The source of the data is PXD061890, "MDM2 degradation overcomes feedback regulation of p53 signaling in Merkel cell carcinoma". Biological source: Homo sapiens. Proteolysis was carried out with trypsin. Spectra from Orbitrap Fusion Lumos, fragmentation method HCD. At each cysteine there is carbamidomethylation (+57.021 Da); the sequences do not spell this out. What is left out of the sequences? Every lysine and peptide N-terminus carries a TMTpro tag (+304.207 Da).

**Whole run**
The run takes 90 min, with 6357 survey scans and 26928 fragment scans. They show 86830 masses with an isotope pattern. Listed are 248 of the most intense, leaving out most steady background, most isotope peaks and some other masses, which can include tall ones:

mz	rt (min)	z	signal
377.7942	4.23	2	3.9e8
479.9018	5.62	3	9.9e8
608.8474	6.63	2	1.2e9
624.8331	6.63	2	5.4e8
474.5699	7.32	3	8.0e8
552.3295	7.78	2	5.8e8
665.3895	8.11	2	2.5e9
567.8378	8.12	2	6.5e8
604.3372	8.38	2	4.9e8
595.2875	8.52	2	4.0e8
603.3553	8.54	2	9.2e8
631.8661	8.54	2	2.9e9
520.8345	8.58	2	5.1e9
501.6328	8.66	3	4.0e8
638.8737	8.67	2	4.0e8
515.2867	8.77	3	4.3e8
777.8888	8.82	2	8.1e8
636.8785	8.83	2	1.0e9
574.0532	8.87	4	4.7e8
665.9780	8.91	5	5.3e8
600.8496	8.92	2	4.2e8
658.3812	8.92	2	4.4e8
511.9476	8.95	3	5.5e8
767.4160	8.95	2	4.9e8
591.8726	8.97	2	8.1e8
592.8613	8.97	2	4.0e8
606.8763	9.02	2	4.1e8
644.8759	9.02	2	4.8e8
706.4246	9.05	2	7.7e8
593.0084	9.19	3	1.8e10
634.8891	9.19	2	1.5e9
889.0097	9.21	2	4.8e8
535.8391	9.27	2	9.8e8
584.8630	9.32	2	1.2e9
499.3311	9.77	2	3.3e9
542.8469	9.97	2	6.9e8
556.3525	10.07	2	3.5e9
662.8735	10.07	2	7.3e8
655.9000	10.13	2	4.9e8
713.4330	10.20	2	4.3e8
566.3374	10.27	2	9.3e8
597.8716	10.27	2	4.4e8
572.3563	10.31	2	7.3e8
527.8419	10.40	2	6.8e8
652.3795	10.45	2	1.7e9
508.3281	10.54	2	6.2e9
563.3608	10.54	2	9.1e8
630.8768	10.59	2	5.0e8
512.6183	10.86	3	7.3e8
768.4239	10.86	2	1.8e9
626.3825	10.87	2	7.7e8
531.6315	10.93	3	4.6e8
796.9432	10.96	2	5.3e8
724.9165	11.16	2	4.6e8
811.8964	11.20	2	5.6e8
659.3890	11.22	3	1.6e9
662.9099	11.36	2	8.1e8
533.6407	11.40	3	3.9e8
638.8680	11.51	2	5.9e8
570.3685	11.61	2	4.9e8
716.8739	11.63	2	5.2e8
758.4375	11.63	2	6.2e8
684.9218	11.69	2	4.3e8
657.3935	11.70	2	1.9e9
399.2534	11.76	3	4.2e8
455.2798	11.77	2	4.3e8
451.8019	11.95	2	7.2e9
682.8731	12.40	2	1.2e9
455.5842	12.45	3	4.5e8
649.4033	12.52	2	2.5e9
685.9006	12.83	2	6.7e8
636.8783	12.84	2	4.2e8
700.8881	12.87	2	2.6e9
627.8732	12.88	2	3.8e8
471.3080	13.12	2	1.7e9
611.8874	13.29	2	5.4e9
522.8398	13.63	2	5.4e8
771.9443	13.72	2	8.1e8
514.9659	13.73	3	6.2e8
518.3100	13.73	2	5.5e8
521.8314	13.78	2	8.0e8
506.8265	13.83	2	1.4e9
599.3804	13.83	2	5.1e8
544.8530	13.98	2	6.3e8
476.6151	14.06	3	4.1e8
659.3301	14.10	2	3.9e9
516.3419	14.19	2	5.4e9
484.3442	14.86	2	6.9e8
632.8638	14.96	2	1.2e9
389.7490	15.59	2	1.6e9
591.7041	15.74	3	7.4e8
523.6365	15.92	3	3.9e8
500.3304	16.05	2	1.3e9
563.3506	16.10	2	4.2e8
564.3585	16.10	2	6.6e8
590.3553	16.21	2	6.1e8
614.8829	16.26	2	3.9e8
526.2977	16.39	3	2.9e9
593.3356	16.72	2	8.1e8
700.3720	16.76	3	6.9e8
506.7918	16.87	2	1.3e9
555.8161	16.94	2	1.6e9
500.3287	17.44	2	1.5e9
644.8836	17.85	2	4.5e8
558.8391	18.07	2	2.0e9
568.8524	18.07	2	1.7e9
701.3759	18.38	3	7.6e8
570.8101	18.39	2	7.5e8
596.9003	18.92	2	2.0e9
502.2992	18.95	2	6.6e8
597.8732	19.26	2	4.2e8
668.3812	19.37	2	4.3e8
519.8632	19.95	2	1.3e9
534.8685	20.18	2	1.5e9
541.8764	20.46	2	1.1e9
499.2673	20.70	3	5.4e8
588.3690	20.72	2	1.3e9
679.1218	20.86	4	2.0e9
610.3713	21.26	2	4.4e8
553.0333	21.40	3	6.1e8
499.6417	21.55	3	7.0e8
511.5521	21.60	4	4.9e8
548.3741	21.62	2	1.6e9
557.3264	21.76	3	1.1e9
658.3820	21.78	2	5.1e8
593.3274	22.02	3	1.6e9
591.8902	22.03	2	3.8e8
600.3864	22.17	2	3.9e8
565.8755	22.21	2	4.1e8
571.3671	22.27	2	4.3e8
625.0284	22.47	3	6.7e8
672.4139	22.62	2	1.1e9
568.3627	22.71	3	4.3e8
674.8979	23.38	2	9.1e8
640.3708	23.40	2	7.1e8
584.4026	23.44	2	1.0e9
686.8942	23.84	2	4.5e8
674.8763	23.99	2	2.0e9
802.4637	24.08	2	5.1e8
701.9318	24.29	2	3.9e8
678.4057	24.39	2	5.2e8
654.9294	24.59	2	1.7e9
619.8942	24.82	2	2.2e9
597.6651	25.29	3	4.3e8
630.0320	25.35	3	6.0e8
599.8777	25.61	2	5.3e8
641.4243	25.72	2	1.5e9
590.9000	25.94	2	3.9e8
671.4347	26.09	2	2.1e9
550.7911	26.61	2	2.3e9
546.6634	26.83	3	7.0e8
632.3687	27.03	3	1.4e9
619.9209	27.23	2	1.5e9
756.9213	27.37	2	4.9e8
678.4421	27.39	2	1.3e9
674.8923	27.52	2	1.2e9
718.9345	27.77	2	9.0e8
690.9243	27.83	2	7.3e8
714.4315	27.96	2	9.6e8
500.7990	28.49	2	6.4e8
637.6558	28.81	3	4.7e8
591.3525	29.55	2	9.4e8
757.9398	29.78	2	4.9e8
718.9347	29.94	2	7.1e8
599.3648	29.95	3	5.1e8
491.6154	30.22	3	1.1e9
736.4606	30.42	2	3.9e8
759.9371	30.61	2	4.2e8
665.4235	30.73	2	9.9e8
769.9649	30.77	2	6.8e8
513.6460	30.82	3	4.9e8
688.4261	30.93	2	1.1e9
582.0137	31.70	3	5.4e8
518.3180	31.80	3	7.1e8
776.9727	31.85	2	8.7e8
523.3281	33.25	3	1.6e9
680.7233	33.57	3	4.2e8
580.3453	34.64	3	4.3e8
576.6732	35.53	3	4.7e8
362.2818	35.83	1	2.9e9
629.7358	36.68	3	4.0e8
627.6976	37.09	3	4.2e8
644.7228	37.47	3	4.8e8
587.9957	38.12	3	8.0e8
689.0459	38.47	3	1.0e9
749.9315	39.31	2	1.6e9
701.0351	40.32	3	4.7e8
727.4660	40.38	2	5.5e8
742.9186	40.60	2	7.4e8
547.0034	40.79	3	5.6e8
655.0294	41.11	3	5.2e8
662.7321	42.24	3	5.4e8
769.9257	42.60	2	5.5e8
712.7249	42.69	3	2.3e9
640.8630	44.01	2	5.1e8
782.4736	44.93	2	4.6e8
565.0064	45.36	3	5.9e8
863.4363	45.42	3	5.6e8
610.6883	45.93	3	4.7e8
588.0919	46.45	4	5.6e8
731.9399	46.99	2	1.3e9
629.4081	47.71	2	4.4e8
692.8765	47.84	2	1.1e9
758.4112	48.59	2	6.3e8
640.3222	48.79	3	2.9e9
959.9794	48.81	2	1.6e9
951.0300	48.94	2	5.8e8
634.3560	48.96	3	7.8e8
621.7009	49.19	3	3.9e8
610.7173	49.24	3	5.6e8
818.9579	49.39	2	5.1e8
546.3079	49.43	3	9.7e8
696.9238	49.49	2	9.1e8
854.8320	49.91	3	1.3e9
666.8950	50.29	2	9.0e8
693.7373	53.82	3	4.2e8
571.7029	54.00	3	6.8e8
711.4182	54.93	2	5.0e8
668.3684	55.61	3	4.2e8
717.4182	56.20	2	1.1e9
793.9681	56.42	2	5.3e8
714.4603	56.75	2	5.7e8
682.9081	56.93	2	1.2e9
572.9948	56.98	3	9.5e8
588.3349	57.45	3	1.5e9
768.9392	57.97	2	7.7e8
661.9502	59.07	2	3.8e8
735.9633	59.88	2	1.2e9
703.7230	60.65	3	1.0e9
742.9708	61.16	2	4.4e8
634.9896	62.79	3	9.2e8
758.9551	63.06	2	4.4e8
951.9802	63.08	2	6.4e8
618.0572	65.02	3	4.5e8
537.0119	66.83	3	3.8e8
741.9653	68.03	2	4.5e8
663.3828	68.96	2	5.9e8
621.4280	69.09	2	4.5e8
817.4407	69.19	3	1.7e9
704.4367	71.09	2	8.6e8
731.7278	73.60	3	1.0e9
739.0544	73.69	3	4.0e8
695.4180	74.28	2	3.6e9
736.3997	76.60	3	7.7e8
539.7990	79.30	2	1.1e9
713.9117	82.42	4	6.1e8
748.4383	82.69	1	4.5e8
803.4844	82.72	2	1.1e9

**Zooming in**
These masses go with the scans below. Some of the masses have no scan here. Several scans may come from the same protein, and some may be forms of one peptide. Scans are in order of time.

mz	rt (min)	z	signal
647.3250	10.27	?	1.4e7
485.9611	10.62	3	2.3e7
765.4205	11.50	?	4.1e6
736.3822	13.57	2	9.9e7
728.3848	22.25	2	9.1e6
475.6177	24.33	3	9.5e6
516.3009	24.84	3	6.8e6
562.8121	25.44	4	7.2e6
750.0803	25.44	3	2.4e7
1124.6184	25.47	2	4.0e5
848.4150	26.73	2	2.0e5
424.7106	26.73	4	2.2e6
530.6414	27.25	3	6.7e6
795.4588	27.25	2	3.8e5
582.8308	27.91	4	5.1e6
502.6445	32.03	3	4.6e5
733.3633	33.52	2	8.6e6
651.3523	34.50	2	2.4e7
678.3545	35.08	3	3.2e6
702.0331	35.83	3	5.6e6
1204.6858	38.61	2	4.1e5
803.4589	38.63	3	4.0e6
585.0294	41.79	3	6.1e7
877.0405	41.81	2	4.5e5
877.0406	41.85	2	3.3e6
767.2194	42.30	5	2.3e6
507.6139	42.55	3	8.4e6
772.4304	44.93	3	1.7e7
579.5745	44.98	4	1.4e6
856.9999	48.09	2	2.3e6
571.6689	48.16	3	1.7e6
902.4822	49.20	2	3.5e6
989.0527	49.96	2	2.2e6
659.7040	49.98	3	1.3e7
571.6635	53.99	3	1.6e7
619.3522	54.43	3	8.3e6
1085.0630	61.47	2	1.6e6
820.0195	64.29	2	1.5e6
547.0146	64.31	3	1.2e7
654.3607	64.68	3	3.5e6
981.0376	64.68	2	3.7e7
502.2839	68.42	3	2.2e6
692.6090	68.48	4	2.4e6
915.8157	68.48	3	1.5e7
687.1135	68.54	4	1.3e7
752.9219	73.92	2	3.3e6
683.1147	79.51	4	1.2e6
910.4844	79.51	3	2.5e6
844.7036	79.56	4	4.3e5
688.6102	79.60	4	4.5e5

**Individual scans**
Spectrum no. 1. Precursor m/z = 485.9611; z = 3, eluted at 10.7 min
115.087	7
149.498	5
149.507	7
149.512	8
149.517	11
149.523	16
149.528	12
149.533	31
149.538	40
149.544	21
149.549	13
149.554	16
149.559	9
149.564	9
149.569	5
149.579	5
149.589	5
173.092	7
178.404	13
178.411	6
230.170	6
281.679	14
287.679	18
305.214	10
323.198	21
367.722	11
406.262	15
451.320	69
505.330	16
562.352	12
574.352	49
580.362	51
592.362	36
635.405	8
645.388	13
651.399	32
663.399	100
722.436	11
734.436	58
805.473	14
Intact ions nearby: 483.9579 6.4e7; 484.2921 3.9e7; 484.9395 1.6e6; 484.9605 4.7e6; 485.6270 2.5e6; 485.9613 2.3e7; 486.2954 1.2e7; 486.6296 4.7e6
Matched peaks: 451.320 is y1, 580.362 is y2, 651.399 is y3, 722.436 is y4, 406.262 is b1, 505.330 is b2, 592.362 is b3, 663.399 is b4, 734.436 is b5, 805.473 is b6, 562.352 is y2-18, 281.679 is y2-18^2, 574.352 is b3-18, 645.388 is b4-18, 635.405 is a4, 305.214 is tag ion
Top hit: TVSAAAAEK
Est. probability: 0.99
Source protein: NudC domain-containing protein 3 (NUDCD3, Q8IVD9)

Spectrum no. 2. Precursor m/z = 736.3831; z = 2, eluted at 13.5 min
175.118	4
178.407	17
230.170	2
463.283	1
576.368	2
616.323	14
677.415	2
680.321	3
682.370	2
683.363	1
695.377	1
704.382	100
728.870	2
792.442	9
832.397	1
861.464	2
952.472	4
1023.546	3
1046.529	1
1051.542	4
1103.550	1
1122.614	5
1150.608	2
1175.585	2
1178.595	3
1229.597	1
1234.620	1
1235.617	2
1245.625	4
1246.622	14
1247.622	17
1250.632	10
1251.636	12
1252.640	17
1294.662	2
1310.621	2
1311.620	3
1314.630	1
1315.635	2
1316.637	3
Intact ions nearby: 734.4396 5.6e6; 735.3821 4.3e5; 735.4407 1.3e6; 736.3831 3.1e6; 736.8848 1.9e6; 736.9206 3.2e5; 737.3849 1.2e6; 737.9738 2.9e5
Matched peaks: 175.118 is y1, 680.321 is y5, 463.283 is b2, 576.368 is b3, 677.415 is b4, 792.442 is b5, 952.472 is b6, 1051.542 is b7, 1150.608 is b8, 616.323 is y5-64, 832.397 is y7-64, 1046.529 is y9-64, 1023.546 is a7, 1122.614 is a8, 704.382 is p-64^2
Top hit: GTLTDCVVM[Oxidation]R
Est. probability: 0.90
Source protein: Heterogeneous nuclear ribonucleoprotein A1 (HNRNPA1, P09651) (or a close relative)

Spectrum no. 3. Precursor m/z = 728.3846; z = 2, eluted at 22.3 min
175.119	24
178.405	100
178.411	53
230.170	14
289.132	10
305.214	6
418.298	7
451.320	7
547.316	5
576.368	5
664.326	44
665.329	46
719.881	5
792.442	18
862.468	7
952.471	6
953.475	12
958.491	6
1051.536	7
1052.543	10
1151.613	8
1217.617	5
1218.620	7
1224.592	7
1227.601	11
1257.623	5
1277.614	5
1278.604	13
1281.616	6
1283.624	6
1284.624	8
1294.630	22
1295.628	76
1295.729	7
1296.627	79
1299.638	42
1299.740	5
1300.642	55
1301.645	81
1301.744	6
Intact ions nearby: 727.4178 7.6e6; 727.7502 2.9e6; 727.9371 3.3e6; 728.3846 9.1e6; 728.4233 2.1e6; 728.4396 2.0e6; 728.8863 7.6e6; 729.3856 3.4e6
Relative to scan 2, the neutral mass is about 16.00 Da lighter. The peaks in common include scan 2's b3, b5, b6, b7 and y1. Shifted by that mass: that scan's y5 to 664.326.
Matched peaks: 175.119 is y1, 664.326 is y5, 576.368 is b3, 792.442 is b5, 952.471 is b6, 1051.536 is b7, 289.132 is y2-17, 305.214 is tag ion
Top hit: GTLTDCVVMR
Est. probability: 0.85
Source protein: Heterogeneous nuclear ribonucleoprotein A1 (HNRNPA1, P09651) (or a close relative)

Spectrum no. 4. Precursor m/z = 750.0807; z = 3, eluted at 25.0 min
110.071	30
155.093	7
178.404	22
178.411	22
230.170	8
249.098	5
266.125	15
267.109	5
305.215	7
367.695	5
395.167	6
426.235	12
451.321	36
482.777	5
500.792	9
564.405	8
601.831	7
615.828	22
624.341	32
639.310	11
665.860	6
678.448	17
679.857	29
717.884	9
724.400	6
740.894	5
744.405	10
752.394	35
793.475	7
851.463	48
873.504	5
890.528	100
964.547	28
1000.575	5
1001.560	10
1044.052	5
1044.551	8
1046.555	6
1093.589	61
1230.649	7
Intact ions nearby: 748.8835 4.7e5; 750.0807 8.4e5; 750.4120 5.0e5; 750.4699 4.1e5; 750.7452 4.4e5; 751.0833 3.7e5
Matched peaks: 451.321 is y1, 564.405 is y2, 678.448 is y3, 793.475 is y4, 890.528 is y5, 639.310 is b3, 752.394 is b4, 851.463 is b5, 964.547 is b6, 1093.589 is b7, 1230.649 is b8, 615.828 is b8^2, 679.857 is b9^2, 873.504 is y5-17, 1000.575 is y6-18, 1001.560 is y6-17, 500.792 is y6-18^2, 724.400 is a4, 744.405 is p-17^3, 249.098 is internal EH-18, 266.125 is internal HQ, 267.109 is internal EH, 395.167 is internal EHQ, 110.071 is immonium H, 305.215 is tag ion
Top hit: SCSLVLEHQPDNIK
Est. probability: 0.99
Source protein: Peptidyl-prolyl cis-trans isomerase FKBP8 (FKBP8, Q14318)

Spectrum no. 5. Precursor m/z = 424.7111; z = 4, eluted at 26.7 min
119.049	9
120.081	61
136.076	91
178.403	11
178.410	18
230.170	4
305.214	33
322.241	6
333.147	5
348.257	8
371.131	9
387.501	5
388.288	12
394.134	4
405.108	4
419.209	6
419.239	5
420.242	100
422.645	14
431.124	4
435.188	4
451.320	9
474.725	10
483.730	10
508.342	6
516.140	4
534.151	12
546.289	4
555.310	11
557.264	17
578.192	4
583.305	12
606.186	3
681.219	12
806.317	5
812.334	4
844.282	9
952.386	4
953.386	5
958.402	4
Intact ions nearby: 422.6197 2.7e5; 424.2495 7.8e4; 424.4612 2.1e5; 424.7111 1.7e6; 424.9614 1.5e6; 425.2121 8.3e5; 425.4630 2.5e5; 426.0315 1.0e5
Matched peaks: 451.320 is y1, 508.342 is y2, 483.730 is y5^2, 557.264 is y6^2, 420.242 is b1, 583.305 is b2, 474.725 is y5-18^2, 555.310 is a2, 516.140 is internal E[Cation:Ca]QYG, 606.186 is internal YFE[Cation:Ca]Q, 120.081 is immonium F, 136.076 is immonium Y, 305.214 is tag ion
Top hit: DYFEQYGK with a calcium ion in place of two protons (+37.947 Da) (unlocalised)
Est. probability: 0.90
Source protein: Heterogeneous nuclear ribonucleoprotein A1 (HNRNPA1, P09651) (or a close relative)

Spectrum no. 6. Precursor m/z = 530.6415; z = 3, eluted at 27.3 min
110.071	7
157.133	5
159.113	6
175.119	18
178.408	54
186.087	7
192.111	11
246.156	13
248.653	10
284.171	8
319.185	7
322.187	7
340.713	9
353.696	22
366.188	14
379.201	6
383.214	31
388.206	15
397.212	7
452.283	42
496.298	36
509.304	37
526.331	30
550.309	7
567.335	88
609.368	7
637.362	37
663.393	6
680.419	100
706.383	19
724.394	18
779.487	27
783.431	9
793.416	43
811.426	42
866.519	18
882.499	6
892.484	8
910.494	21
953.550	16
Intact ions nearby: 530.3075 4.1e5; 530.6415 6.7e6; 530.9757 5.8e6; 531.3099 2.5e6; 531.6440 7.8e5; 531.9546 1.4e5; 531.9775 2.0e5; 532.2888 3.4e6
Matched peaks: 175.119 is y1, 246.156 is y2, 383.214 is y3, 192.111 is y3^2, 496.298 is y4, 248.653 is y4^2, 567.335 is y5, 284.171 is y5^2, 680.419 is y6, 340.713 is y6^2, 779.487 is y7, 866.519 is y8, 953.550 is y9, 452.283 is b1, 509.304 is b2, 637.362 is b3, 724.394 is b4, 811.426 is b5, 910.494 is b6, 366.188 is y3-17, 550.309 is y5-17, 663.393 is y6-17, 706.383 is b4-18, 793.416 is b5-18, 892.484 is b6-18, 609.368 is a3, 783.431 is a5, 882.499 is a6, 186.087 is internal GQ, 322.187 is internal AIH, 110.071 is immonium H
Top hit: FGQSSVLAIHAR
Est. probability: 0.99
Source protein: Zinc finger protein 768 (ZNF768, Q9H5H4)

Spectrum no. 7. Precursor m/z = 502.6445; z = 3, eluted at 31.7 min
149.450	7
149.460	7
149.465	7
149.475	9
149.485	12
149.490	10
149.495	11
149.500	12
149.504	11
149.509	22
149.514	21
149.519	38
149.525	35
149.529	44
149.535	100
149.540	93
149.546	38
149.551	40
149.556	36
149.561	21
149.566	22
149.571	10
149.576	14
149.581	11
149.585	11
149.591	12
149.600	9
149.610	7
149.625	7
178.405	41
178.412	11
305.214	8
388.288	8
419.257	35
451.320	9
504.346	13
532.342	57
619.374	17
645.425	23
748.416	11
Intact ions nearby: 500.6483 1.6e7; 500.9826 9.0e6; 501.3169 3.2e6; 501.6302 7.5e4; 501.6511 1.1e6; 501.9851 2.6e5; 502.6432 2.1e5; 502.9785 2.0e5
Matched peaks: nothing assigned
Top hit: no reliable match

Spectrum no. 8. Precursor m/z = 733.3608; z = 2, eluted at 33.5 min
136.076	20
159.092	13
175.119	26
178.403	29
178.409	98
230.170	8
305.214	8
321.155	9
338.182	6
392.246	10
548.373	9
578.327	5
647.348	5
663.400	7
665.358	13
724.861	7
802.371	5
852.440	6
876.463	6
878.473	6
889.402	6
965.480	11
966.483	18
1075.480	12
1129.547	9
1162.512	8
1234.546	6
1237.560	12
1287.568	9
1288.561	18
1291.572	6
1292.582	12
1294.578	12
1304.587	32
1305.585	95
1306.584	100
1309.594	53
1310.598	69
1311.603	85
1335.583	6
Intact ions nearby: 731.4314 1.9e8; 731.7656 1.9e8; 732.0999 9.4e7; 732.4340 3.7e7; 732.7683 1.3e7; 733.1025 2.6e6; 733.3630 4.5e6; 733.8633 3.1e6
Matched peaks: 175.119 is y1, 338.182 is y2, 392.246 is b1, 578.327 is b2, 665.358 is b3, 965.480 is b5, 321.155 is y2-17, 647.348 is b3-18, 136.076 is immonium Y, 159.092 is immonium W, 305.214 is tag ion
Top hit: SWSWNYYR
Est. probability: 0.90
Source protein: Sphingomyelin phosphodiesterase (SMPD1, P17405)

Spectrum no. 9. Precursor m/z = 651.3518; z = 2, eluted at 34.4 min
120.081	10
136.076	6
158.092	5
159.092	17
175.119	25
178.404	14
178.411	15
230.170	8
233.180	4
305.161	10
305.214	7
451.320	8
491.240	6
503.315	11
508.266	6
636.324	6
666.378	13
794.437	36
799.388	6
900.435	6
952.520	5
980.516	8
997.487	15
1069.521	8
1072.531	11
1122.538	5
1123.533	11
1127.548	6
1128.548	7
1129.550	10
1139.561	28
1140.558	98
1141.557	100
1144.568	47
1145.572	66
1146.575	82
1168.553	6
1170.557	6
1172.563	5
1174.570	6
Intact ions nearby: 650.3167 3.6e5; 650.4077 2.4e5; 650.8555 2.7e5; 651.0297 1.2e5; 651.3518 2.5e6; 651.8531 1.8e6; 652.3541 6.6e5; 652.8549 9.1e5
Matched peaks: 175.119 is y1, 508.266 is y3, 636.324 is y4, 799.388 is y5, 900.435 is y6, 503.315 is b2, 666.378 is b3, 794.437 is b4, 980.516 is b5, 158.092 is y1-17, 305.161 is y2-17, 491.240 is y3-17, 952.520 is a5, 120.081 is immonium F, 136.076 is immonium Y, 159.092 is immonium W, 305.214 is tag ion
Top hit: PTYQWFR
Est. probability: 0.99
Source protein: Inactive tyrosine-protein kinase 7 (PTK7, Q13308)

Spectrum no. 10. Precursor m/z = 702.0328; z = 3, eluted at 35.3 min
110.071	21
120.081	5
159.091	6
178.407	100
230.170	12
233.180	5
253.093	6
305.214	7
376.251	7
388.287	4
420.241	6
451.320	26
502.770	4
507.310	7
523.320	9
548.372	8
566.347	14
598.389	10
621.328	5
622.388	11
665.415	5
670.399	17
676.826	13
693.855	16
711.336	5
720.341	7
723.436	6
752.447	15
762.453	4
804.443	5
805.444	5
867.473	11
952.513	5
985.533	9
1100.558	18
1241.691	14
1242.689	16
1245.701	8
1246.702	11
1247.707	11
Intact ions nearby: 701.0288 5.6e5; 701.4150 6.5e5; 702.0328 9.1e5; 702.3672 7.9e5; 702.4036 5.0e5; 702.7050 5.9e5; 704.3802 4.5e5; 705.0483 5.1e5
Matched peaks: 451.320 is y1, 566.347 is y2, 665.415 is y3, 752.447 is y4, 867.473 is y5, 502.770 is y6^2, 376.251 is b1, 523.320 is b2, 622.388 is b3, 723.436 is b4, 985.533 is b6, 1100.558 is b7, 676.826 is b9^2, 720.341 is b10^2, 711.336 is b10-18^2, 110.071 is immonium H, 120.081 is immonium F, 305.214 is tag ion
Top hit: AFVTFDDHDSVDK
Est. probability: 0.99
Source protein: Heterogeneous nuclear ribonucleoprotein A1 (HNRNPA1, P09651) (or a close relative)

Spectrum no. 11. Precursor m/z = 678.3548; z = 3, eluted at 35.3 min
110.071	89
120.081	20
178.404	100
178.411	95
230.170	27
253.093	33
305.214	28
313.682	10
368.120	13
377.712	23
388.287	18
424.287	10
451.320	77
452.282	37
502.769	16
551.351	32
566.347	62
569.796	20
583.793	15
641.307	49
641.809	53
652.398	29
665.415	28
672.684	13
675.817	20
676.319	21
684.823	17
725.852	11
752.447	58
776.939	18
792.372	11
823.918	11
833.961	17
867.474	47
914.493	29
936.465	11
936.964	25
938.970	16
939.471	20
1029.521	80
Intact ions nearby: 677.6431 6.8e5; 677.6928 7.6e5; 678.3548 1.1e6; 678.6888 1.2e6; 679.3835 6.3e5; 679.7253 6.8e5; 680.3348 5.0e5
Relative to scan 10, the neutral mass is about 71.03 Da lighter. Shared peaks include scan 10's y1, y2, y3, y4, y5 and y6^2. Shifted by that mass: that scan's b2 to 452.282 (b1 here), b3 to 551.351 (b2 here), b4 to 652.398 (b3 here), b6 to 914.493 (b5 here), b7 to 1029.521 (b6 here).
Matched peaks: 451.320 is y1, 566.347 is y2, 665.415 is y3, 752.447 is y4, 867.474 is y5, 502.769 is y6^2, 452.282 is b1, 551.351 is b2, 652.398 is b3, 914.493 is b5, 1029.521 is b6, 583.793 is b7^2, 641.307 is b8^2, 684.823 is b9^2, 675.817 is b9-18^2, 424.287 is a1, 672.684 is p-17^3, 253.093 is internal DH, 368.120 is internal DDH, 110.071 is immonium H, 120.081 is immonium F, 305.214 is tag ion, 641.809 is b8^2 isotope, 676.319 is b9-18^2 isotope
Top hit: FVTFDDHDSVDK
Est. probability: 0.99
Source protein: Heterogeneous nuclear ribonucleoprotein A1 (HNRNPA1, P09651) (or a close relative)

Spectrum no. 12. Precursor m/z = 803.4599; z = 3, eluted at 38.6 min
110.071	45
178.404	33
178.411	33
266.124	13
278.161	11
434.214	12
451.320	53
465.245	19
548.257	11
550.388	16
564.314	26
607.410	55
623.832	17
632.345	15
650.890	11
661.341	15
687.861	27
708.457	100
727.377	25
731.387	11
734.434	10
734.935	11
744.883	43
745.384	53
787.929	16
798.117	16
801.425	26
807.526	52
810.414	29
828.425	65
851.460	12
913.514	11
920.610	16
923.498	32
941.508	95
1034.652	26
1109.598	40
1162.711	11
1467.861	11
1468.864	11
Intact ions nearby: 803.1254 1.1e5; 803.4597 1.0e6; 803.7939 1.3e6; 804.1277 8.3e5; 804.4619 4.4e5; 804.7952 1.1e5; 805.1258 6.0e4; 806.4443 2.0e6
Matched peaks: 451.320 is y1, 550.388 is y2, 607.410 is y3, 708.457 is y4, 807.526 is y5, 920.610 is y6, 1034.652 is y7, 1162.711 is y8, 1467.861 is y11, 734.434 is y11^2, 465.245 is b1, 564.314 is b2, 727.377 is b3, 828.425 is b4, 941.508 is b5, 1109.598 is b7, 623.832 is b8^2, 687.861 is b9^2, 744.883 is b10^2, 801.425 is b11^2, 810.414 is b4-18, 923.498 is b5-18, 913.514 is a5, 266.124 is internal HQ, 434.214 is internal PAHQ, 548.257 is internal PAHQN, 661.341 is internal PAHQNL, 110.071 is immonium H, 734.935 is y11^2 isotope, 745.384 is b10^2 isotope, 1468.864 is y11 isotope
Top hit: CVYTIPAHQNLVTGVK
Est. probability: 0.99
Source protein: U4/U6 small nuclear ribonucleoprotein Prp4 (PRPF4, O43172)

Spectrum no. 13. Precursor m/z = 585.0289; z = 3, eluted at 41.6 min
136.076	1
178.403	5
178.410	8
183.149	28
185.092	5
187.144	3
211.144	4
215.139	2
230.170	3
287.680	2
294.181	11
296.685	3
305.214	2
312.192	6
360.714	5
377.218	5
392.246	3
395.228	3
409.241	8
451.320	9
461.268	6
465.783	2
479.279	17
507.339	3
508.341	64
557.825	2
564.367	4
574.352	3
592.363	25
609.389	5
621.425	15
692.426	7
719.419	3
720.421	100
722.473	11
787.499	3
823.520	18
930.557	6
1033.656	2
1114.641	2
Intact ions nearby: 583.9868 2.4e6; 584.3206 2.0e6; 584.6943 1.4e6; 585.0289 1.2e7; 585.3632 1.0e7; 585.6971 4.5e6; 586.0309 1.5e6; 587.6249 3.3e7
Matched peaks: 451.320 is y1, 508.341 is y2, 621.425 is y3, 722.473 is y4, 823.520 is y5, 1033.656 is y7, 392.246 is b1, 479.279 is b2, 592.363 is b3, 720.421 is b4, 930.557 is b6, 461.268 is b2-18, 574.352 is b3-18, 1114.641 is b8-18, 564.367 is a3, 692.426 is a4, 183.149 is internal PI-28, 187.144 is internal IT-28, 211.144 is internal PI, 215.139 is internal IT, 294.181 is internal PIT-18, 312.192 is internal PIT, 305.214 is tag ion
Top hit: SSLQPITTLGK
Est. probability: 0.99
Source protein: Inactive tyrosine-protein kinase 7 (PTK7, Q13308)

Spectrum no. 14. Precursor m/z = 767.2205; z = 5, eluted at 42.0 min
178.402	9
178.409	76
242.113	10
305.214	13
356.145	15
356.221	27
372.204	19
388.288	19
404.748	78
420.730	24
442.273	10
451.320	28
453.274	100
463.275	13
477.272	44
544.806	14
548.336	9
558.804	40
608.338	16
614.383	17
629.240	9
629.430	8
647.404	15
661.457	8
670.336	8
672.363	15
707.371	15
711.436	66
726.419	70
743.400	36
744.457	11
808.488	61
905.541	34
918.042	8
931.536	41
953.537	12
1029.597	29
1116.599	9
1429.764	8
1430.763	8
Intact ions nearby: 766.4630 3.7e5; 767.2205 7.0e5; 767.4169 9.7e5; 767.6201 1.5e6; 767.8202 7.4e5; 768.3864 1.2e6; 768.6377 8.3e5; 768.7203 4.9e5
Matched peaks: 451.320 is y1, 614.383 is y2, 711.436 is y3, 356.221 is y3^2, 808.488 is y4, 404.748 is y4^2, 905.541 is y5, 453.274 is y5^2, 442.273 is b1, 672.363 is b3, 743.400 is b4, 372.204 is b4^2, 420.730 is b5^2, 953.537 is b6, 477.272 is b6^2, 1116.599 is b7, 558.804 is b7^2, 608.338 is b8^2, 1429.764 is b10, 931.536 is b11^2, 1029.597 is b13^2, 242.113 is internal PGS, 356.145 is internal PEE, 548.336 is internal DK, 629.240 is internal PEESEG, 629.430 is internal KPV, 647.404 is internal VDK, 744.457 is internal VDKP, 305.214 is tag ion, 1430.763 is b10 isotope
Top hit: HTEAPLYVVDKPVPEESEGPGSPPPYK
Est. probability: 0.99
Source protein: Inactive tyrosine-protein kinase 7 (PTK7, Q13308)

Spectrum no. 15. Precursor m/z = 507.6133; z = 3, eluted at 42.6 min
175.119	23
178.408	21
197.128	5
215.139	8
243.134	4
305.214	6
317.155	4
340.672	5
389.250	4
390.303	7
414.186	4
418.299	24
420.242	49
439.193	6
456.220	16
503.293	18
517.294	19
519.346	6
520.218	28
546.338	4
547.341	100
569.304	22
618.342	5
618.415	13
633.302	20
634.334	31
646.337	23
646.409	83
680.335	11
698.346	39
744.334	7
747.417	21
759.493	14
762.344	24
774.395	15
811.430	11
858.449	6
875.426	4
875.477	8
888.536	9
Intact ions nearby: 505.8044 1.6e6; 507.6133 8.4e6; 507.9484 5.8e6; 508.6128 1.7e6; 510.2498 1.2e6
Matched peaks: 175.119 is y1, 520.218 is y4, 633.302 is y5, 317.155 is y5^2, 762.344 is y6, 875.426 is y7, 418.299 is b1, 547.341 is b2, 646.409 is b3, 759.493 is b4, 888.536 is b5, 456.220 is y4-64, 569.304 is y5-64, 698.346 is y6-64, 744.334 is y6-18, 811.430 is y7-64, 390.303 is a1, 519.346 is a2, 618.415 is a3, 215.139 is internal IE-28, 243.134 is internal IE, 305.214 is tag ion
Top hit: IEVIEIM[Oxidation]T[Dehydrated]DR
Est. probability: 0.60
Alternatives: IEVIEIM[Oxidation]TD[Dehydrated]R (0.30)
Same sequence; the site is what is uncertain.
Source protein: Heterogeneous nuclear ribonucleoprotein A1 (HNRNPA1, P09651) (or a close relative)

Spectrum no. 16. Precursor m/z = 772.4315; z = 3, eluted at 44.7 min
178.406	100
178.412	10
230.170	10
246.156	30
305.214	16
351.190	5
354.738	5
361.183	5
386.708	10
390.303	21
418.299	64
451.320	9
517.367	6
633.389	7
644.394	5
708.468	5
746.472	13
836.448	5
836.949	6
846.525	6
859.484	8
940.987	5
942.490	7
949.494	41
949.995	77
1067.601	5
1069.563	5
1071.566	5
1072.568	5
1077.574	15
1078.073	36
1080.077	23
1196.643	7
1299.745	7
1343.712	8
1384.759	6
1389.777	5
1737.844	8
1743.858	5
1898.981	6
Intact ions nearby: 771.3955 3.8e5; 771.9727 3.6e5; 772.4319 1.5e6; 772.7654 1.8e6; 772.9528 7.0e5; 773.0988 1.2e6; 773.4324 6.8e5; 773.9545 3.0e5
Matched peaks: 451.320 is y1, 708.468 is y3, 354.738 is y3^2, 1067.601 is y6, 1196.643 is y7, 1343.712 is y8, 836.448 is y11^2, 949.494 is y13^2, 418.299 is b1, 644.394 is b3, 859.484 is b5, 940.987 is y13-17^2, 390.303 is a1, 305.214 is tag ion, 836.949 is y11^2 isotope, 949.995 is y13^2 isotope
Top hit: LPETNLFETEETRK
Est. probability: 0.99
Source protein: Lysine--tRNA ligase (KARS1, Q15046)

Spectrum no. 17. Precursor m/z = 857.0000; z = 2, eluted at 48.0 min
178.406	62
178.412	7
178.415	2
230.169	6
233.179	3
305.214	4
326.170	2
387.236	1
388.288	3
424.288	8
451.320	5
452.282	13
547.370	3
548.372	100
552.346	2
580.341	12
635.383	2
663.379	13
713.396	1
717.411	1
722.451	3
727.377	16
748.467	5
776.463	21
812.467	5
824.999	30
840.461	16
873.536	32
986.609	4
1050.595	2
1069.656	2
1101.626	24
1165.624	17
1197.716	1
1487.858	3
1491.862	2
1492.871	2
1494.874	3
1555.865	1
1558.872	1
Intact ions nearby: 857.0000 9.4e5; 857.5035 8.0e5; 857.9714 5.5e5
Matched peaks: 451.320 is y1, 548.372 is y2, 873.536 is y5, 452.282 is b1, 580.341 is b2, 727.377 is b3, 840.461 is b4, 1050.595 is b6, 1165.624 is b7, 1069.656 is y7-64, 1197.716 is y8-64, 663.379 is b3-64, 776.463 is b4-64, 1101.626 is b7-64, 424.288 is a1, 552.346 is a2, 812.467 is a4, 824.999 is p-64^2, 326.170 is internal PLD, 305.214 is tag ion
Top hit: FQM[Oxidation]IPLDPK
Est. probability: 0.99
Source protein: Thrombospondin-1 (THBS1, P07996)

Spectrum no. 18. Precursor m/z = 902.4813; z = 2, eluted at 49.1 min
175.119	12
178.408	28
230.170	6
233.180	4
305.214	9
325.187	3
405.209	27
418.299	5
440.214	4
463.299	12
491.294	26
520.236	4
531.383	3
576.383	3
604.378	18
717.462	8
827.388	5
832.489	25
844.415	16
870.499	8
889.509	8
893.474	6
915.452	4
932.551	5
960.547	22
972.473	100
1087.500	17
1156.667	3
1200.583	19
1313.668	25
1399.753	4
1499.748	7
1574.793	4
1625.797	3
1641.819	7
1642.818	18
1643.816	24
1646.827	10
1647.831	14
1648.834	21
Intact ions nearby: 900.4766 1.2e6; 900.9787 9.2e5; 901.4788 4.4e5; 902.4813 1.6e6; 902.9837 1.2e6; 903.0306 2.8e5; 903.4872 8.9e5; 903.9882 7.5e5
Matched peaks: 175.119 is y1, 405.209 is y3, 520.236 is y4, 844.415 is y7, 915.452 is y8, 972.473 is y9, 1087.500 is y10, 1200.583 is y11, 1313.668 is y12, 491.294 is b1, 604.378 is b2, 717.462 is b3, 832.489 is b4, 889.509 is b5, 960.547 is b6, 1156.667 is b8, 1399.753 is b10, 827.388 is y7-17, 463.299 is a1, 576.383 is a2, 932.551 is a6, 893.474 is p-18^2, 325.187 is internal PVQ, 440.214 is internal PVQD, 305.214 is tag ion
Top hit: WLLDGAPVQDTER
Est. probability: 0.99
Source protein: Inactive tyrosine-protein kinase 7 (PTK7, Q13308)

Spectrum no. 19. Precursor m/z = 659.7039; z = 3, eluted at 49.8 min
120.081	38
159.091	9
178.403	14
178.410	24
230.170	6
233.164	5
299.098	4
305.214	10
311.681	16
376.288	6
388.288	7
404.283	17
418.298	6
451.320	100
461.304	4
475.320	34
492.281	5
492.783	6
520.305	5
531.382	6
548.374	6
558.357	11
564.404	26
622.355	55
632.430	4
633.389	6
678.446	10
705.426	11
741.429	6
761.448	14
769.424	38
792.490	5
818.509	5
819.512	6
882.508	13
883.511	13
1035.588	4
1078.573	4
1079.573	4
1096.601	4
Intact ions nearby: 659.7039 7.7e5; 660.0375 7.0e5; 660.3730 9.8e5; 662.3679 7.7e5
Matched peaks: 451.320 is y1, 564.404 is y2, 678.446 is y3, 792.490 is y4, 404.283 is b1, 475.320 is b2, 622.355 is b3, 769.424 is b4, 882.508 is b5, 1078.573 is y7-17, 558.357 is b3-64, 705.426 is b4-64, 818.509 is b5-64, 376.288 is a1, 741.429 is a4, 120.081 is immonium F, 305.214 is tag ion, 883.511 is b5 isotope, 1079.573 is y7-17 isotope
Top hit: VAM[Oxidation]FLTDSNNIK
Est. probability: 0.99
Source protein: Lysine--tRNA ligase (KARS1, Q15046)

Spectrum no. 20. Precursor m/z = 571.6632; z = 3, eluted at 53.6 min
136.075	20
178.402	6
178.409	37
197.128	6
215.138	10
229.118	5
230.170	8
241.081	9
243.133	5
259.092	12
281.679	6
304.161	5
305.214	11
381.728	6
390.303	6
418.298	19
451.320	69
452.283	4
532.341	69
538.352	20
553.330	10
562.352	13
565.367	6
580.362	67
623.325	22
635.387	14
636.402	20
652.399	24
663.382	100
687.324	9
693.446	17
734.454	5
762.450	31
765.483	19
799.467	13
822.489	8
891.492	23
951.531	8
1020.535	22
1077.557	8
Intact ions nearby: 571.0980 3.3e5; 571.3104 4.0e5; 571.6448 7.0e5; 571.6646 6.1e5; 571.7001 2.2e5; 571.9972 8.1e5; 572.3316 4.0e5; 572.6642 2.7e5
Matched peaks: 451.320 is y1, 580.362 is y2, 693.446 is y3, 822.489 is y4, 951.531 is y5, 418.298 is b1, 532.341 is b2, 663.382 is b3, 762.450 is b4, 891.492 is b5, 1020.535 is b6, 562.352 is y2-18, 281.679 is y2-18^2, 390.303 is a1, 635.387 is a3, 734.454 is a4, 215.138 is internal EL-28, 229.118 is internal VE, 241.081 is internal EE-18, 243.133 is internal EL, 259.092 is internal EE, 305.214 is tag ion
Top hit: INMVEELEK
Est. probability: 0.99
Source protein: Lysine--tRNA ligase (KARS1, Q15046)

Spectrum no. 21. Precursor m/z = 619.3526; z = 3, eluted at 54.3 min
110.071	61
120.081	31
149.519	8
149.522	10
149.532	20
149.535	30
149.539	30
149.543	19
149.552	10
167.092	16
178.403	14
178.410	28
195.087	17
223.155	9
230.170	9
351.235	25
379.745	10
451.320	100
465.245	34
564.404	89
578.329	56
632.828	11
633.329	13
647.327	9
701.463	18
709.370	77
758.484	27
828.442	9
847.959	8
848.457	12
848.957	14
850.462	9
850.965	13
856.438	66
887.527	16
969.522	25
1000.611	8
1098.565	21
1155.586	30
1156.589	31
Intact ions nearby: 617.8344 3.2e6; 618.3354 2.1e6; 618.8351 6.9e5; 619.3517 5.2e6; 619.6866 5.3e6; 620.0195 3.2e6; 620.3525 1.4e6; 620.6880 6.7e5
Matched peaks: 451.320 is y1, 564.404 is y2, 701.463 is y3, 351.235 is y3^2, 758.484 is y4, 379.745 is y4^2, 887.527 is y5, 1000.611 is y6, 465.245 is b1, 578.329 is b2, 709.370 is b3, 856.438 is b4, 969.522 is b5, 1098.565 is b6, 1155.586 is b7, 828.442 is a4, 167.092 is internal GH-28, 195.087 is internal GH, 110.071 is immonium H, 120.081 is immonium F, 1156.589 is b7 isotope
Top hit: CIMFLEGHLK
Est. probability: 0.99
Source protein: U4/U6 small nuclear ribonucleoprotein Prp4 (PRPF4, O43172)

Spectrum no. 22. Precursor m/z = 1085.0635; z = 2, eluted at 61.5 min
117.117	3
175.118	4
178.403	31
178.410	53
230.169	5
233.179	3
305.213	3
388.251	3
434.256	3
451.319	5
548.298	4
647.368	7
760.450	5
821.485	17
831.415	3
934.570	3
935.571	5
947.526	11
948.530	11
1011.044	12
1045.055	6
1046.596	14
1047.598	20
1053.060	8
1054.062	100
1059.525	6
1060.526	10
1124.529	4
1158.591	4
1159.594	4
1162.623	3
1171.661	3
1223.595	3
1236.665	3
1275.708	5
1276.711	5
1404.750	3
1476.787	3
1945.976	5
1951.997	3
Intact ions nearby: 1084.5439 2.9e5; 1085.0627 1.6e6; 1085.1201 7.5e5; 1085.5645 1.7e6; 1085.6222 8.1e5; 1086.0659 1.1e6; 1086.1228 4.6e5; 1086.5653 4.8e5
Matched peaks: 175.118 is y1, 947.526 is y8, 1046.596 is y9, 831.415 is b5-64, 1059.525 is b7-64, 1158.591 is b8-64, 1053.060 is p-64^2, 305.213 is tag ion, 948.530 is y8 isotope, 1159.594 is b8-64 isotope
Top hit: M[Oxidation]ENAELDVPIQSVFTR
Est. probability: 0.60
Source protein: Thrombospondin-1 (THBS1, P07996), if the peptide is right

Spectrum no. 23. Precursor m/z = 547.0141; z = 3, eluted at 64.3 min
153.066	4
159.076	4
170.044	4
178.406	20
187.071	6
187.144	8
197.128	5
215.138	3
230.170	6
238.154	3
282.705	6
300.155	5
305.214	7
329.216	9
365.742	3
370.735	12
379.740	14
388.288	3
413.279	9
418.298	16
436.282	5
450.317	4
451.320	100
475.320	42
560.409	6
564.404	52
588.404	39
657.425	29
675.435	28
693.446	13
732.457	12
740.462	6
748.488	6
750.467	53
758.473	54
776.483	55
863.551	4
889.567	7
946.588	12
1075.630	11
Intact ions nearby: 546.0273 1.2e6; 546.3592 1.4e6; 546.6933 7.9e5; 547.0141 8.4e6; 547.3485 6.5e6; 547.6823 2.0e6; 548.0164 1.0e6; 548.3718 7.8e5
Matched peaks: 451.320 is y1, 564.404 is y2, 282.705 is y2^2, 693.446 is y3, 750.467 is y4, 863.551 is y5, 418.298 is b1, 475.320 is b2, 588.404 is b3, 675.435 is b4, 776.483 is b5, 889.567 is b6, 946.588 is b7, 1075.630 is b8, 732.457 is y4-18, 657.425 is b4-18, 758.473 is b5-18, 560.409 is a3, 748.488 is a5, 159.076 is internal GE-28, 187.071 is internal GE, 187.144 is internal TL-28, 197.128 is internal TL-18, 215.138 is internal TL, 300.155 is internal LGE, 305.214 is tag ion
Top hit: LGLSTLGELK
Est. probability: 0.99
Source protein: Tumor protein D54 (TPD52L2, O43399)

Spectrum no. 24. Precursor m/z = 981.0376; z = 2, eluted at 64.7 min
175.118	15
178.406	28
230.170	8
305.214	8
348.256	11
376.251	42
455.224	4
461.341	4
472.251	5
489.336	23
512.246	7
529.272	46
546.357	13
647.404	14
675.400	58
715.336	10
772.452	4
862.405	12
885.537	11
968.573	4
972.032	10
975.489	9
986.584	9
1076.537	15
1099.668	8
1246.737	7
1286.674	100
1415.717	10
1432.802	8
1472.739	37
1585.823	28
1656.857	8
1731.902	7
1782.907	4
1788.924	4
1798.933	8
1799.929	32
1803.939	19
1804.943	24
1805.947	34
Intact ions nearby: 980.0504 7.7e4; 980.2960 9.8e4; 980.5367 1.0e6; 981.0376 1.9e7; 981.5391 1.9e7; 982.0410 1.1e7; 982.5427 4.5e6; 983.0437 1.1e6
Matched peaks: 175.118 is y1, 472.251 is y4, 529.272 is y5, 715.336 is y7, 862.405 is y8, 975.489 is y9, 1076.537 is y10, 1286.674 is y12, 1415.717 is y13, 1472.739 is y14, 1585.823 is y15, 376.251 is b1, 489.336 is b2, 546.357 is b3, 675.400 is b4, 772.452 is b5, 885.537 is b6, 986.584 is b7, 1099.668 is b8, 1246.737 is b9, 1432.802 is b11, 455.224 is y4-17, 512.246 is y5-17, 968.573 is b7-18, 348.256 is a1, 461.341 is a2, 647.404 is a4, 972.032 is p-18^2, 305.214 is tag ion
Top hit: ALGEPITLFGEGPAER
Est. probability: 0.99
Source protein: U4/U6 small nuclear ribonucleoprotein Prp4 (PRPF4, O43172)

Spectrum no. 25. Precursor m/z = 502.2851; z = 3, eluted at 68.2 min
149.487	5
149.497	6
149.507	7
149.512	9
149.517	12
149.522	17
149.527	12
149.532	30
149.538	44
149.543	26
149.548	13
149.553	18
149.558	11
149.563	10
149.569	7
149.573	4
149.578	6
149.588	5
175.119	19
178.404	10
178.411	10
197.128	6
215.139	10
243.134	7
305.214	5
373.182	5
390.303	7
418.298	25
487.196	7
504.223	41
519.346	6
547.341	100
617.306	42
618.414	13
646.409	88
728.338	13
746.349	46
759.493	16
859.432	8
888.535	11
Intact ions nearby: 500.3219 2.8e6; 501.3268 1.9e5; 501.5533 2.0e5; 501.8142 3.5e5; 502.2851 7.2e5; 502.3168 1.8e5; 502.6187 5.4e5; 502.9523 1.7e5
Matched peaks: 175.119 is y1, 373.182 is y3, 504.223 is y4, 617.306 is y5, 746.349 is y6, 859.432 is y7, 418.298 is b1, 547.341 is b2, 646.409 is b3, 759.493 is b4, 888.535 is b5, 487.196 is y4-17, 728.338 is y6-18, 390.303 is a1, 519.346 is a2, 618.414 is a3, 215.139 is internal IE-28, 243.134 is internal IE, 305.214 is tag ion
Top hit: IEVIEIMT[Dehydrated]DR
Est. probability: 0.60
Alternatives: IEVIEIMTD[Dehydrated]R (0.30)
Same sequence; the site is what is uncertain.
Source protein: Heterogeneous nuclear ribonucleoprotein A1 (HNRNPA1, P09651) (or a close relative)

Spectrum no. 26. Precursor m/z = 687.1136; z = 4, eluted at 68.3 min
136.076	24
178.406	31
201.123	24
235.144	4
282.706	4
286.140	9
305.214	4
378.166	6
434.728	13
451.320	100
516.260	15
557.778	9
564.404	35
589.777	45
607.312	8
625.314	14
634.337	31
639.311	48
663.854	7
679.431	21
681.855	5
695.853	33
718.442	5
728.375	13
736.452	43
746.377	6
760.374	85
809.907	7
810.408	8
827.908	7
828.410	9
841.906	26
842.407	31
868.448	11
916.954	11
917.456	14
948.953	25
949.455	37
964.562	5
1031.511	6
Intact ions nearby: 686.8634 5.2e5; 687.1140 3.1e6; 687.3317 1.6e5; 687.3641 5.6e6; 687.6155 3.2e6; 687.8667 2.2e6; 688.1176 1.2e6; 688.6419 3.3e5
Matched peaks: 451.320 is y1, 564.404 is y2, 282.706 is y2^2, 679.431 is y3, 736.452 is y4, 964.562 is y6, 634.337 is b3, 868.448 is b5, 434.728 is b5^2, 1031.511 is b6, 516.260 is b6^2, 589.777 is b7^2, 639.311 is b8^2, 695.853 is b9^2, 760.374 is b10^2, 841.906 is b11^2, 948.953 is b13^2, 718.442 is y4-18, 286.140 is internal DLG, 378.166 is internal YVD, 136.076 is immonium Y, 305.214 is tag ion, 842.407 is b11^2 isotope, 949.455 is b13^2 isotope
Top hit: EAEPHYM[Oxidation]VLEYVDLGDLK
Est. probability: 0.99
Source protein: Inactive tyrosine-protein kinase 7 (PTK7, Q13308)

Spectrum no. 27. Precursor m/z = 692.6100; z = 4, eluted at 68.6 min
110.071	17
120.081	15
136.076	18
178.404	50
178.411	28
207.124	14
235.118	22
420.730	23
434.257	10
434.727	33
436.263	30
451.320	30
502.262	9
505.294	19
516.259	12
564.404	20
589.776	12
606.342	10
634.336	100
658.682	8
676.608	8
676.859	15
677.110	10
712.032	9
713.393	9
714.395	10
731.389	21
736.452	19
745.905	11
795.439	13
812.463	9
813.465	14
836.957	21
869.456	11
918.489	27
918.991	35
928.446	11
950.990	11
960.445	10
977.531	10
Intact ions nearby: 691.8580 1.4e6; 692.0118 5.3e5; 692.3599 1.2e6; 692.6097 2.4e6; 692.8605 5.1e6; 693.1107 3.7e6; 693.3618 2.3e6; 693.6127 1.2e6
Against scan 26, the neutral mass is about 21.99 Da heavier. Recurring here: that scan's b3, b5^2, b6^2, b7^2, y1, y2 and y4.
Matched peaks: 451.320 is y1, 564.404 is y2, 736.452 is y4, 745.905 is y10^2, 795.439 is y11^2, 712.032 is y15^3, 434.257 is b1, 505.294 is b2, 634.336 is b3, 731.389 is b4, 434.727 is b5^2, 516.259 is b6^2, 589.776 is b7^2, 606.342 is a3, 676.608 is p-64^4, 207.124 is internal PH-28, 235.118 is internal PH, 110.071 is immonium H, 136.076 is immonium Y, 676.859 is p-64^4 isotope, 677.110 is p-64^4 2nd isotope
Top hit: EAEPHYM[Oxidation]VLEYVDLGDLK with a sodium ion in place of a proton (+21.982 Da) (unlocalised)
Est. probability: 0.90
Source protein: Inactive tyrosine-protein kinase 7 (PTK7, Q13308)

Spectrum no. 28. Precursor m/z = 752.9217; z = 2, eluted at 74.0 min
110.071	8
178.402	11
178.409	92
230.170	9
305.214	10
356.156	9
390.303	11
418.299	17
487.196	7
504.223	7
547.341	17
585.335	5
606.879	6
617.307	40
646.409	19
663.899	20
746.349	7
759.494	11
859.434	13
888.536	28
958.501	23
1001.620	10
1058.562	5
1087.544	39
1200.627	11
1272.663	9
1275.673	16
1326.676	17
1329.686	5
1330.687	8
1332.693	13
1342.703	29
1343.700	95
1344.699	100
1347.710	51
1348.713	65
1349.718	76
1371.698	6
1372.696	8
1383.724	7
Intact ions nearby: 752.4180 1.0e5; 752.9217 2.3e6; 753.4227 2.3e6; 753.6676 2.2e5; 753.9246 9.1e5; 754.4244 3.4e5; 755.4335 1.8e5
Matched peaks: 504.223 is y4, 617.307 is y5, 746.349 is y6, 859.434 is y7, 958.501 is y8, 1087.544 is y9, 418.299 is b1, 547.341 is b2, 646.409 is b3, 759.494 is b4, 888.536 is b5, 1001.620 is b6, 356.156 is y3-17, 487.196 is y4-17, 390.303 is a1, 305.214 is tag ion
Top hit: IEVIEIMT[Dehydrated]DR
Est. probability: 0.60
Alternatives: IEVIEIMTD[Dehydrated]R (0.30)
Same sequence; the site is what is uncertain.
Source protein: Heterogeneous nuclear ribonucleoprotein A1 (HNRNPA1, P09651) (or a close relative)

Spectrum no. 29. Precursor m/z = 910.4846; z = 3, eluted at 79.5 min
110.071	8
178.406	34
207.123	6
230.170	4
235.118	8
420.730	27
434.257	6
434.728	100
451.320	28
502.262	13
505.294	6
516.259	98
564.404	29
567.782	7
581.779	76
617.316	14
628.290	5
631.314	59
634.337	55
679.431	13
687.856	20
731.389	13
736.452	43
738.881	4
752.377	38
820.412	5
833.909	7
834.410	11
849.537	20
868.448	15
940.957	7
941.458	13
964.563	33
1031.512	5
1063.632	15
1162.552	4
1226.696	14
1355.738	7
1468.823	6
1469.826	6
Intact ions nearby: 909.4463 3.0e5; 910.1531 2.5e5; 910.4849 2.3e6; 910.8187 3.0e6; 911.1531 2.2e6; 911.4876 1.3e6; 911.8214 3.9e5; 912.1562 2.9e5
Relative to scan 26, this peptide measures about 15.99 Da lighter. Shared peaks include that scan's b5^2, b6, b6^2, y1, y2, y3, y4 and y6. Moved by the same mass, divided by the ion's charge: that scan's b7^2 to 581.779, b8^2 to 631.314, b9^2 to 687.856, b10^2 to 752.377, b11^2 to 833.909.
Matched peaks: 451.320 is y1, 564.404 is y2, 679.431 is y3, 736.452 is y4, 849.537 is y5, 964.563 is y6, 1063.632 is y7, 1226.696 is y8, 1355.738 is y9, 1468.823 is y10, 434.257 is b1, 505.294 is b2, 634.337 is b3, 731.389 is b4, 868.448 is b5, 434.728 is b5^2, 1031.512 is b6, 516.259 is b6^2, 1162.552 is b7, 581.779 is b7^2, 631.314 is b8^2, 687.856 is b9^2, 752.377 is b10^2, 833.909 is b11^2, 940.957 is b13^2, 207.123 is internal PH-28, 235.118 is internal PH, 628.290 is internal PHYMV, 110.071 is immonium H, 834.410 is b11^2 isotope, 941.458 is b13^2 isotope, 1469.826 is y10 isotope
Top hit: EAEPHYMVLEYVDLGDLK
Est. probability: 0.99
Source protein: Inactive tyrosine-protein kinase 7 (PTK7, Q13308)

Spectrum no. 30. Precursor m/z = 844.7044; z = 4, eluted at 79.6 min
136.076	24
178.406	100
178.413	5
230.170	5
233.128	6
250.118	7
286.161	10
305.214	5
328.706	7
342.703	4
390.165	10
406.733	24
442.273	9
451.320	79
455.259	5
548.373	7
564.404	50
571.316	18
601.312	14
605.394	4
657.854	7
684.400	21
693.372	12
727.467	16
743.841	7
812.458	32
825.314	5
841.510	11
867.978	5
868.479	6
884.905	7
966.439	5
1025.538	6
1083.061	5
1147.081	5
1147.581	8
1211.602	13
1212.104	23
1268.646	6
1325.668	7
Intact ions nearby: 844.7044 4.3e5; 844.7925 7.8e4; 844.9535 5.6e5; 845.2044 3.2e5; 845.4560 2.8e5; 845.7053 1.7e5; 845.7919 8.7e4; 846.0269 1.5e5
Matched peaks: 451.320 is y1, 564.404 is y2, 727.467 is y3, 841.510 is y4, 442.273 is b1, 571.316 is b2, 286.161 is b2^2, 684.400 is b3, 342.703 is b3^2, 812.458 is b4, 406.733 is b4^2, 455.259 is b5^2, 601.312 is b7^2, 657.854 is b8^2, 693.372 is b9^2, 867.978 is b12^2, 1025.538 is b14^2, 1147.081 is b16^2, 1211.602 is b17^2, 390.165 is internal PYE, 136.076 is immonium Y, 305.214 is tag ion, 868.479 is b12^2 isotope, 1147.581 is b16^2 isotope, 1212.104 is b17^2 isotope
Top hit: HEIQPYEIALVHWENEELNYIK
Est. probability: 0.99
Source protein: Required for meiotic nuclear division protein 1 homolog (RMND1, Q9NWS8)

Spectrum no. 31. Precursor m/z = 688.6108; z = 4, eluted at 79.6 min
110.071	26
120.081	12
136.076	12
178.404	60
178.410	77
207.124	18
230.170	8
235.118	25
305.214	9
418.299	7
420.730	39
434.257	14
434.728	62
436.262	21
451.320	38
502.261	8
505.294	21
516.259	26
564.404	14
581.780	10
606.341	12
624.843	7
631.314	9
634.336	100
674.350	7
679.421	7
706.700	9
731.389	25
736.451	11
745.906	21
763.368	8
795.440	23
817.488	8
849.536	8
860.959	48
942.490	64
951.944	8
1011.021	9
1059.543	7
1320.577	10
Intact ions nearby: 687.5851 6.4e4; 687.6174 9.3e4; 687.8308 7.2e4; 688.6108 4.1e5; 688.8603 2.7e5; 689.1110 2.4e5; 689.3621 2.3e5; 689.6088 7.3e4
Against scan 27, the neutral mass is about 16.00 Da lighter. Recurring here: that scan's b4, b5^2, b6^2, y1, y2, y4, y10^2 and y11^2. Moved by the same mass, divided by the ion's charge: that scan's b7^2 to 581.780, y15^3 to 706.700.
Matched peaks: 451.320 is y1, 564.404 is y2, 736.451 is y4, 849.536 is y5, 624.843 is y8^2, 745.906 is y10^2, 795.440 is y11^2, 860.959 is y12^2, 942.490 is y13^2, 1011.021 is y14^2, 674.350 is y14^3, 1059.543 is y15^2, 706.700 is y15^3, 434.257 is b1, 505.294 is b2, 634.336 is b3, 731.389 is b4, 434.728 is b5^2, 516.259 is b6^2, 581.780 is b7^2, 631.314 is b8^2, 951.944 is b13^2, 606.341 is a3, 207.124 is internal PH-28, 235.118 is internal PH, 110.071 is immonium H, 136.076 is immonium Y, 305.214 is tag ion
Top hit: EAEPHYMVLEYVDLGDLK and a sodium ion in place of a proton (+21.982 Da), position not fixed by the fragments
Est. probability: 0.90
Source protein: Inactive tyrosine-protein kinase 7 (PTK7, Q13308)

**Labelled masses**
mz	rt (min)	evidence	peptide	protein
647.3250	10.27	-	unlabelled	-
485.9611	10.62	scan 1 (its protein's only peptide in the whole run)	TVSAAAAEK	NUDCD3 (rests on one peptide)
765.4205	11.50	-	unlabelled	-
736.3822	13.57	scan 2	GTLTDCVVM[Oxidation]R	HNRNPA1 (or a close relative)
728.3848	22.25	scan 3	GTLTDCVVMR	HNRNPA1 (or a close relative)
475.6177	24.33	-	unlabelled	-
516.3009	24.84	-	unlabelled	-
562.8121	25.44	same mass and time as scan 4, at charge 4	SCSLVLEHQPDNIK	FKBP8
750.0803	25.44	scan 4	SCSLVLEHQPDNIK	FKBP8
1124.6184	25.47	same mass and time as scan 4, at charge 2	SCSLVLEHQPDNIK	FKBP8
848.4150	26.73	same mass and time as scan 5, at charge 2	DYFEQYGK with a calcium ion in place of two protons (+37.947 Da) (unlocalised)	HNRNPA1 (or a close relative)
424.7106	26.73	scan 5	DYFEQYGK with a calcium ion in place of two protons (+37.947 Da); the site is not settled	HNRNPA1 (or a close relative)
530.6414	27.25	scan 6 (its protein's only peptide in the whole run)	FGQSSVLAIHAR	ZNF768 (rests on one peptide)
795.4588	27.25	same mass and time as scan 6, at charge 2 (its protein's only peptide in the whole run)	FGQSSVLAIHAR	ZNF768 (rests on one peptide)
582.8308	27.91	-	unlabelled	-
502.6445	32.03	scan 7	unlabelled	-
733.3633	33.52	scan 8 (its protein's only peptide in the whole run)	SWSWNYYR	SMPD1 (rests on one peptide)
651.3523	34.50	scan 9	PTYQWFR	PTK7
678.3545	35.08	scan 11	FVTFDDHDSVDK	HNRNPA1 (or a close relative)
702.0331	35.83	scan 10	AFVTFDDHDSVDK	HNRNPA1 (or a close relative)
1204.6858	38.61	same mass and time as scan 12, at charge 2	CVYTIPAHQNLVTGVK	PRPF4
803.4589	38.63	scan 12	CVYTIPAHQNLVTGVK	PRPF4
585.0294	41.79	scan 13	SSLQPITTLGK	PTK7
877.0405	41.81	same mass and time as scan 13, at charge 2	SSLQPITTLGK	PTK7
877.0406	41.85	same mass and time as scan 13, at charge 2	SSLQPITTLGK	PTK7
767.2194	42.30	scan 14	HTEAPLYVVDKPVPEESEGPGSPPPYK	PTK7
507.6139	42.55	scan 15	IEVIEIM[Oxidation]T[Dehydrated]DR (site uncertain)	HNRNPA1 (or a close relative)
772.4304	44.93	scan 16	LPETNLFETEETRK	KARS1
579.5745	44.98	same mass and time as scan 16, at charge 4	LPETNLFETEETRK	KARS1
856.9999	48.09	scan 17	FQM[Oxidation]IPLDPK	THBS1
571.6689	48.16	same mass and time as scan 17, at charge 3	FQM[Oxidation]IPLDPK	THBS1
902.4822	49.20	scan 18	WLLDGAPVQDTER	PTK7
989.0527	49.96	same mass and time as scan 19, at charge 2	VAM[Oxidation]FLTDSNNIK	KARS1
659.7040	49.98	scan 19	VAM[Oxidation]FLTDSNNIK	KARS1
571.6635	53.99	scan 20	INMVEELEK	KARS1
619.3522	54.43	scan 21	CIMFLEGHLK	PRPF4
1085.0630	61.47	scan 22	M[Oxidation]ENAELDVPIQSVFTR (uncertain)	THBS1, if the peptide is right
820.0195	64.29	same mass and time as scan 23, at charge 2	LGLSTLGELK	TPD52L2
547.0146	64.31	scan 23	LGLSTLGELK	TPD52L2
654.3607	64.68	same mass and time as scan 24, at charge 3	ALGEPITLFGEGPAER	PRPF4
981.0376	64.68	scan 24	ALGEPITLFGEGPAER	PRPF4
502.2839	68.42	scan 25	IEVIEIMT[Dehydrated]DR (site uncertain)	HNRNPA1 (or a close relative)
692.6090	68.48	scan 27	EAEPHYM[Oxidation]VLEYVDLGDLK and a sodium ion in place of a proton (+21.982 Da), position not fixed by the fragments	PTK7
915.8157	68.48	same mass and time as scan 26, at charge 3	EAEPHYM[Oxidation]VLEYVDLGDLK	PTK7
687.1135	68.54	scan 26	EAEPHYM[Oxidation]VLEYVDLGDLK	PTK7
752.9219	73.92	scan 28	IEVIEIMT[Dehydrated]DR (site uncertain)	HNRNPA1 (or a close relative)
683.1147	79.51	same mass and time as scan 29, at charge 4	EAEPHYMVLEYVDLGDLK	PTK7
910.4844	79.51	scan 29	EAEPHYMVLEYVDLGDLK	PTK7
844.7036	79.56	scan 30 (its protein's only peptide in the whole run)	HEIQPYEIALVHWENEELNYIK	RMND1 (rests on one peptide)
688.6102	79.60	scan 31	EAEPHYMVLEYVDLGDLK plus a sodium ion in place of a proton (+21.982 Da), site not determined	PTK7

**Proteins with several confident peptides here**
- Scans 2, 3, 5, 10, 11, 15, 25 and 28: 5 peptides of Heterogeneous nuclear ribonucleoprotein A1 (HNRNPA1, P09651). These scans cover residues 38-47, 123-140 and 149-161 of its 372 residues. Each could also come from a close relative.
- Scans 9, 13, 14, 18, 26, 27, 29 and 31: 5 peptides of Inactive tyrosine-protein kinase 7 (PTK7, Q13308). These scans cover residues 65-77, 158-164, 674-700, 794-804 and 867-884 of its 1070 residues.
- Scans 12, 21 and 24: 3 peptides of U4/U6 small nuclear ribonucleoprotein Prp4 (PRPF4, O43172). These scans cover residues 114-129, 399-408 and 441-456 of its 522 residues.
- Scans 16, 19 and 20: 3 peptides of Lysine--tRNA ligase (KARS1, Q15046). These scans cover residues 394-402, 408-421 and 554-565 of its 597 residues.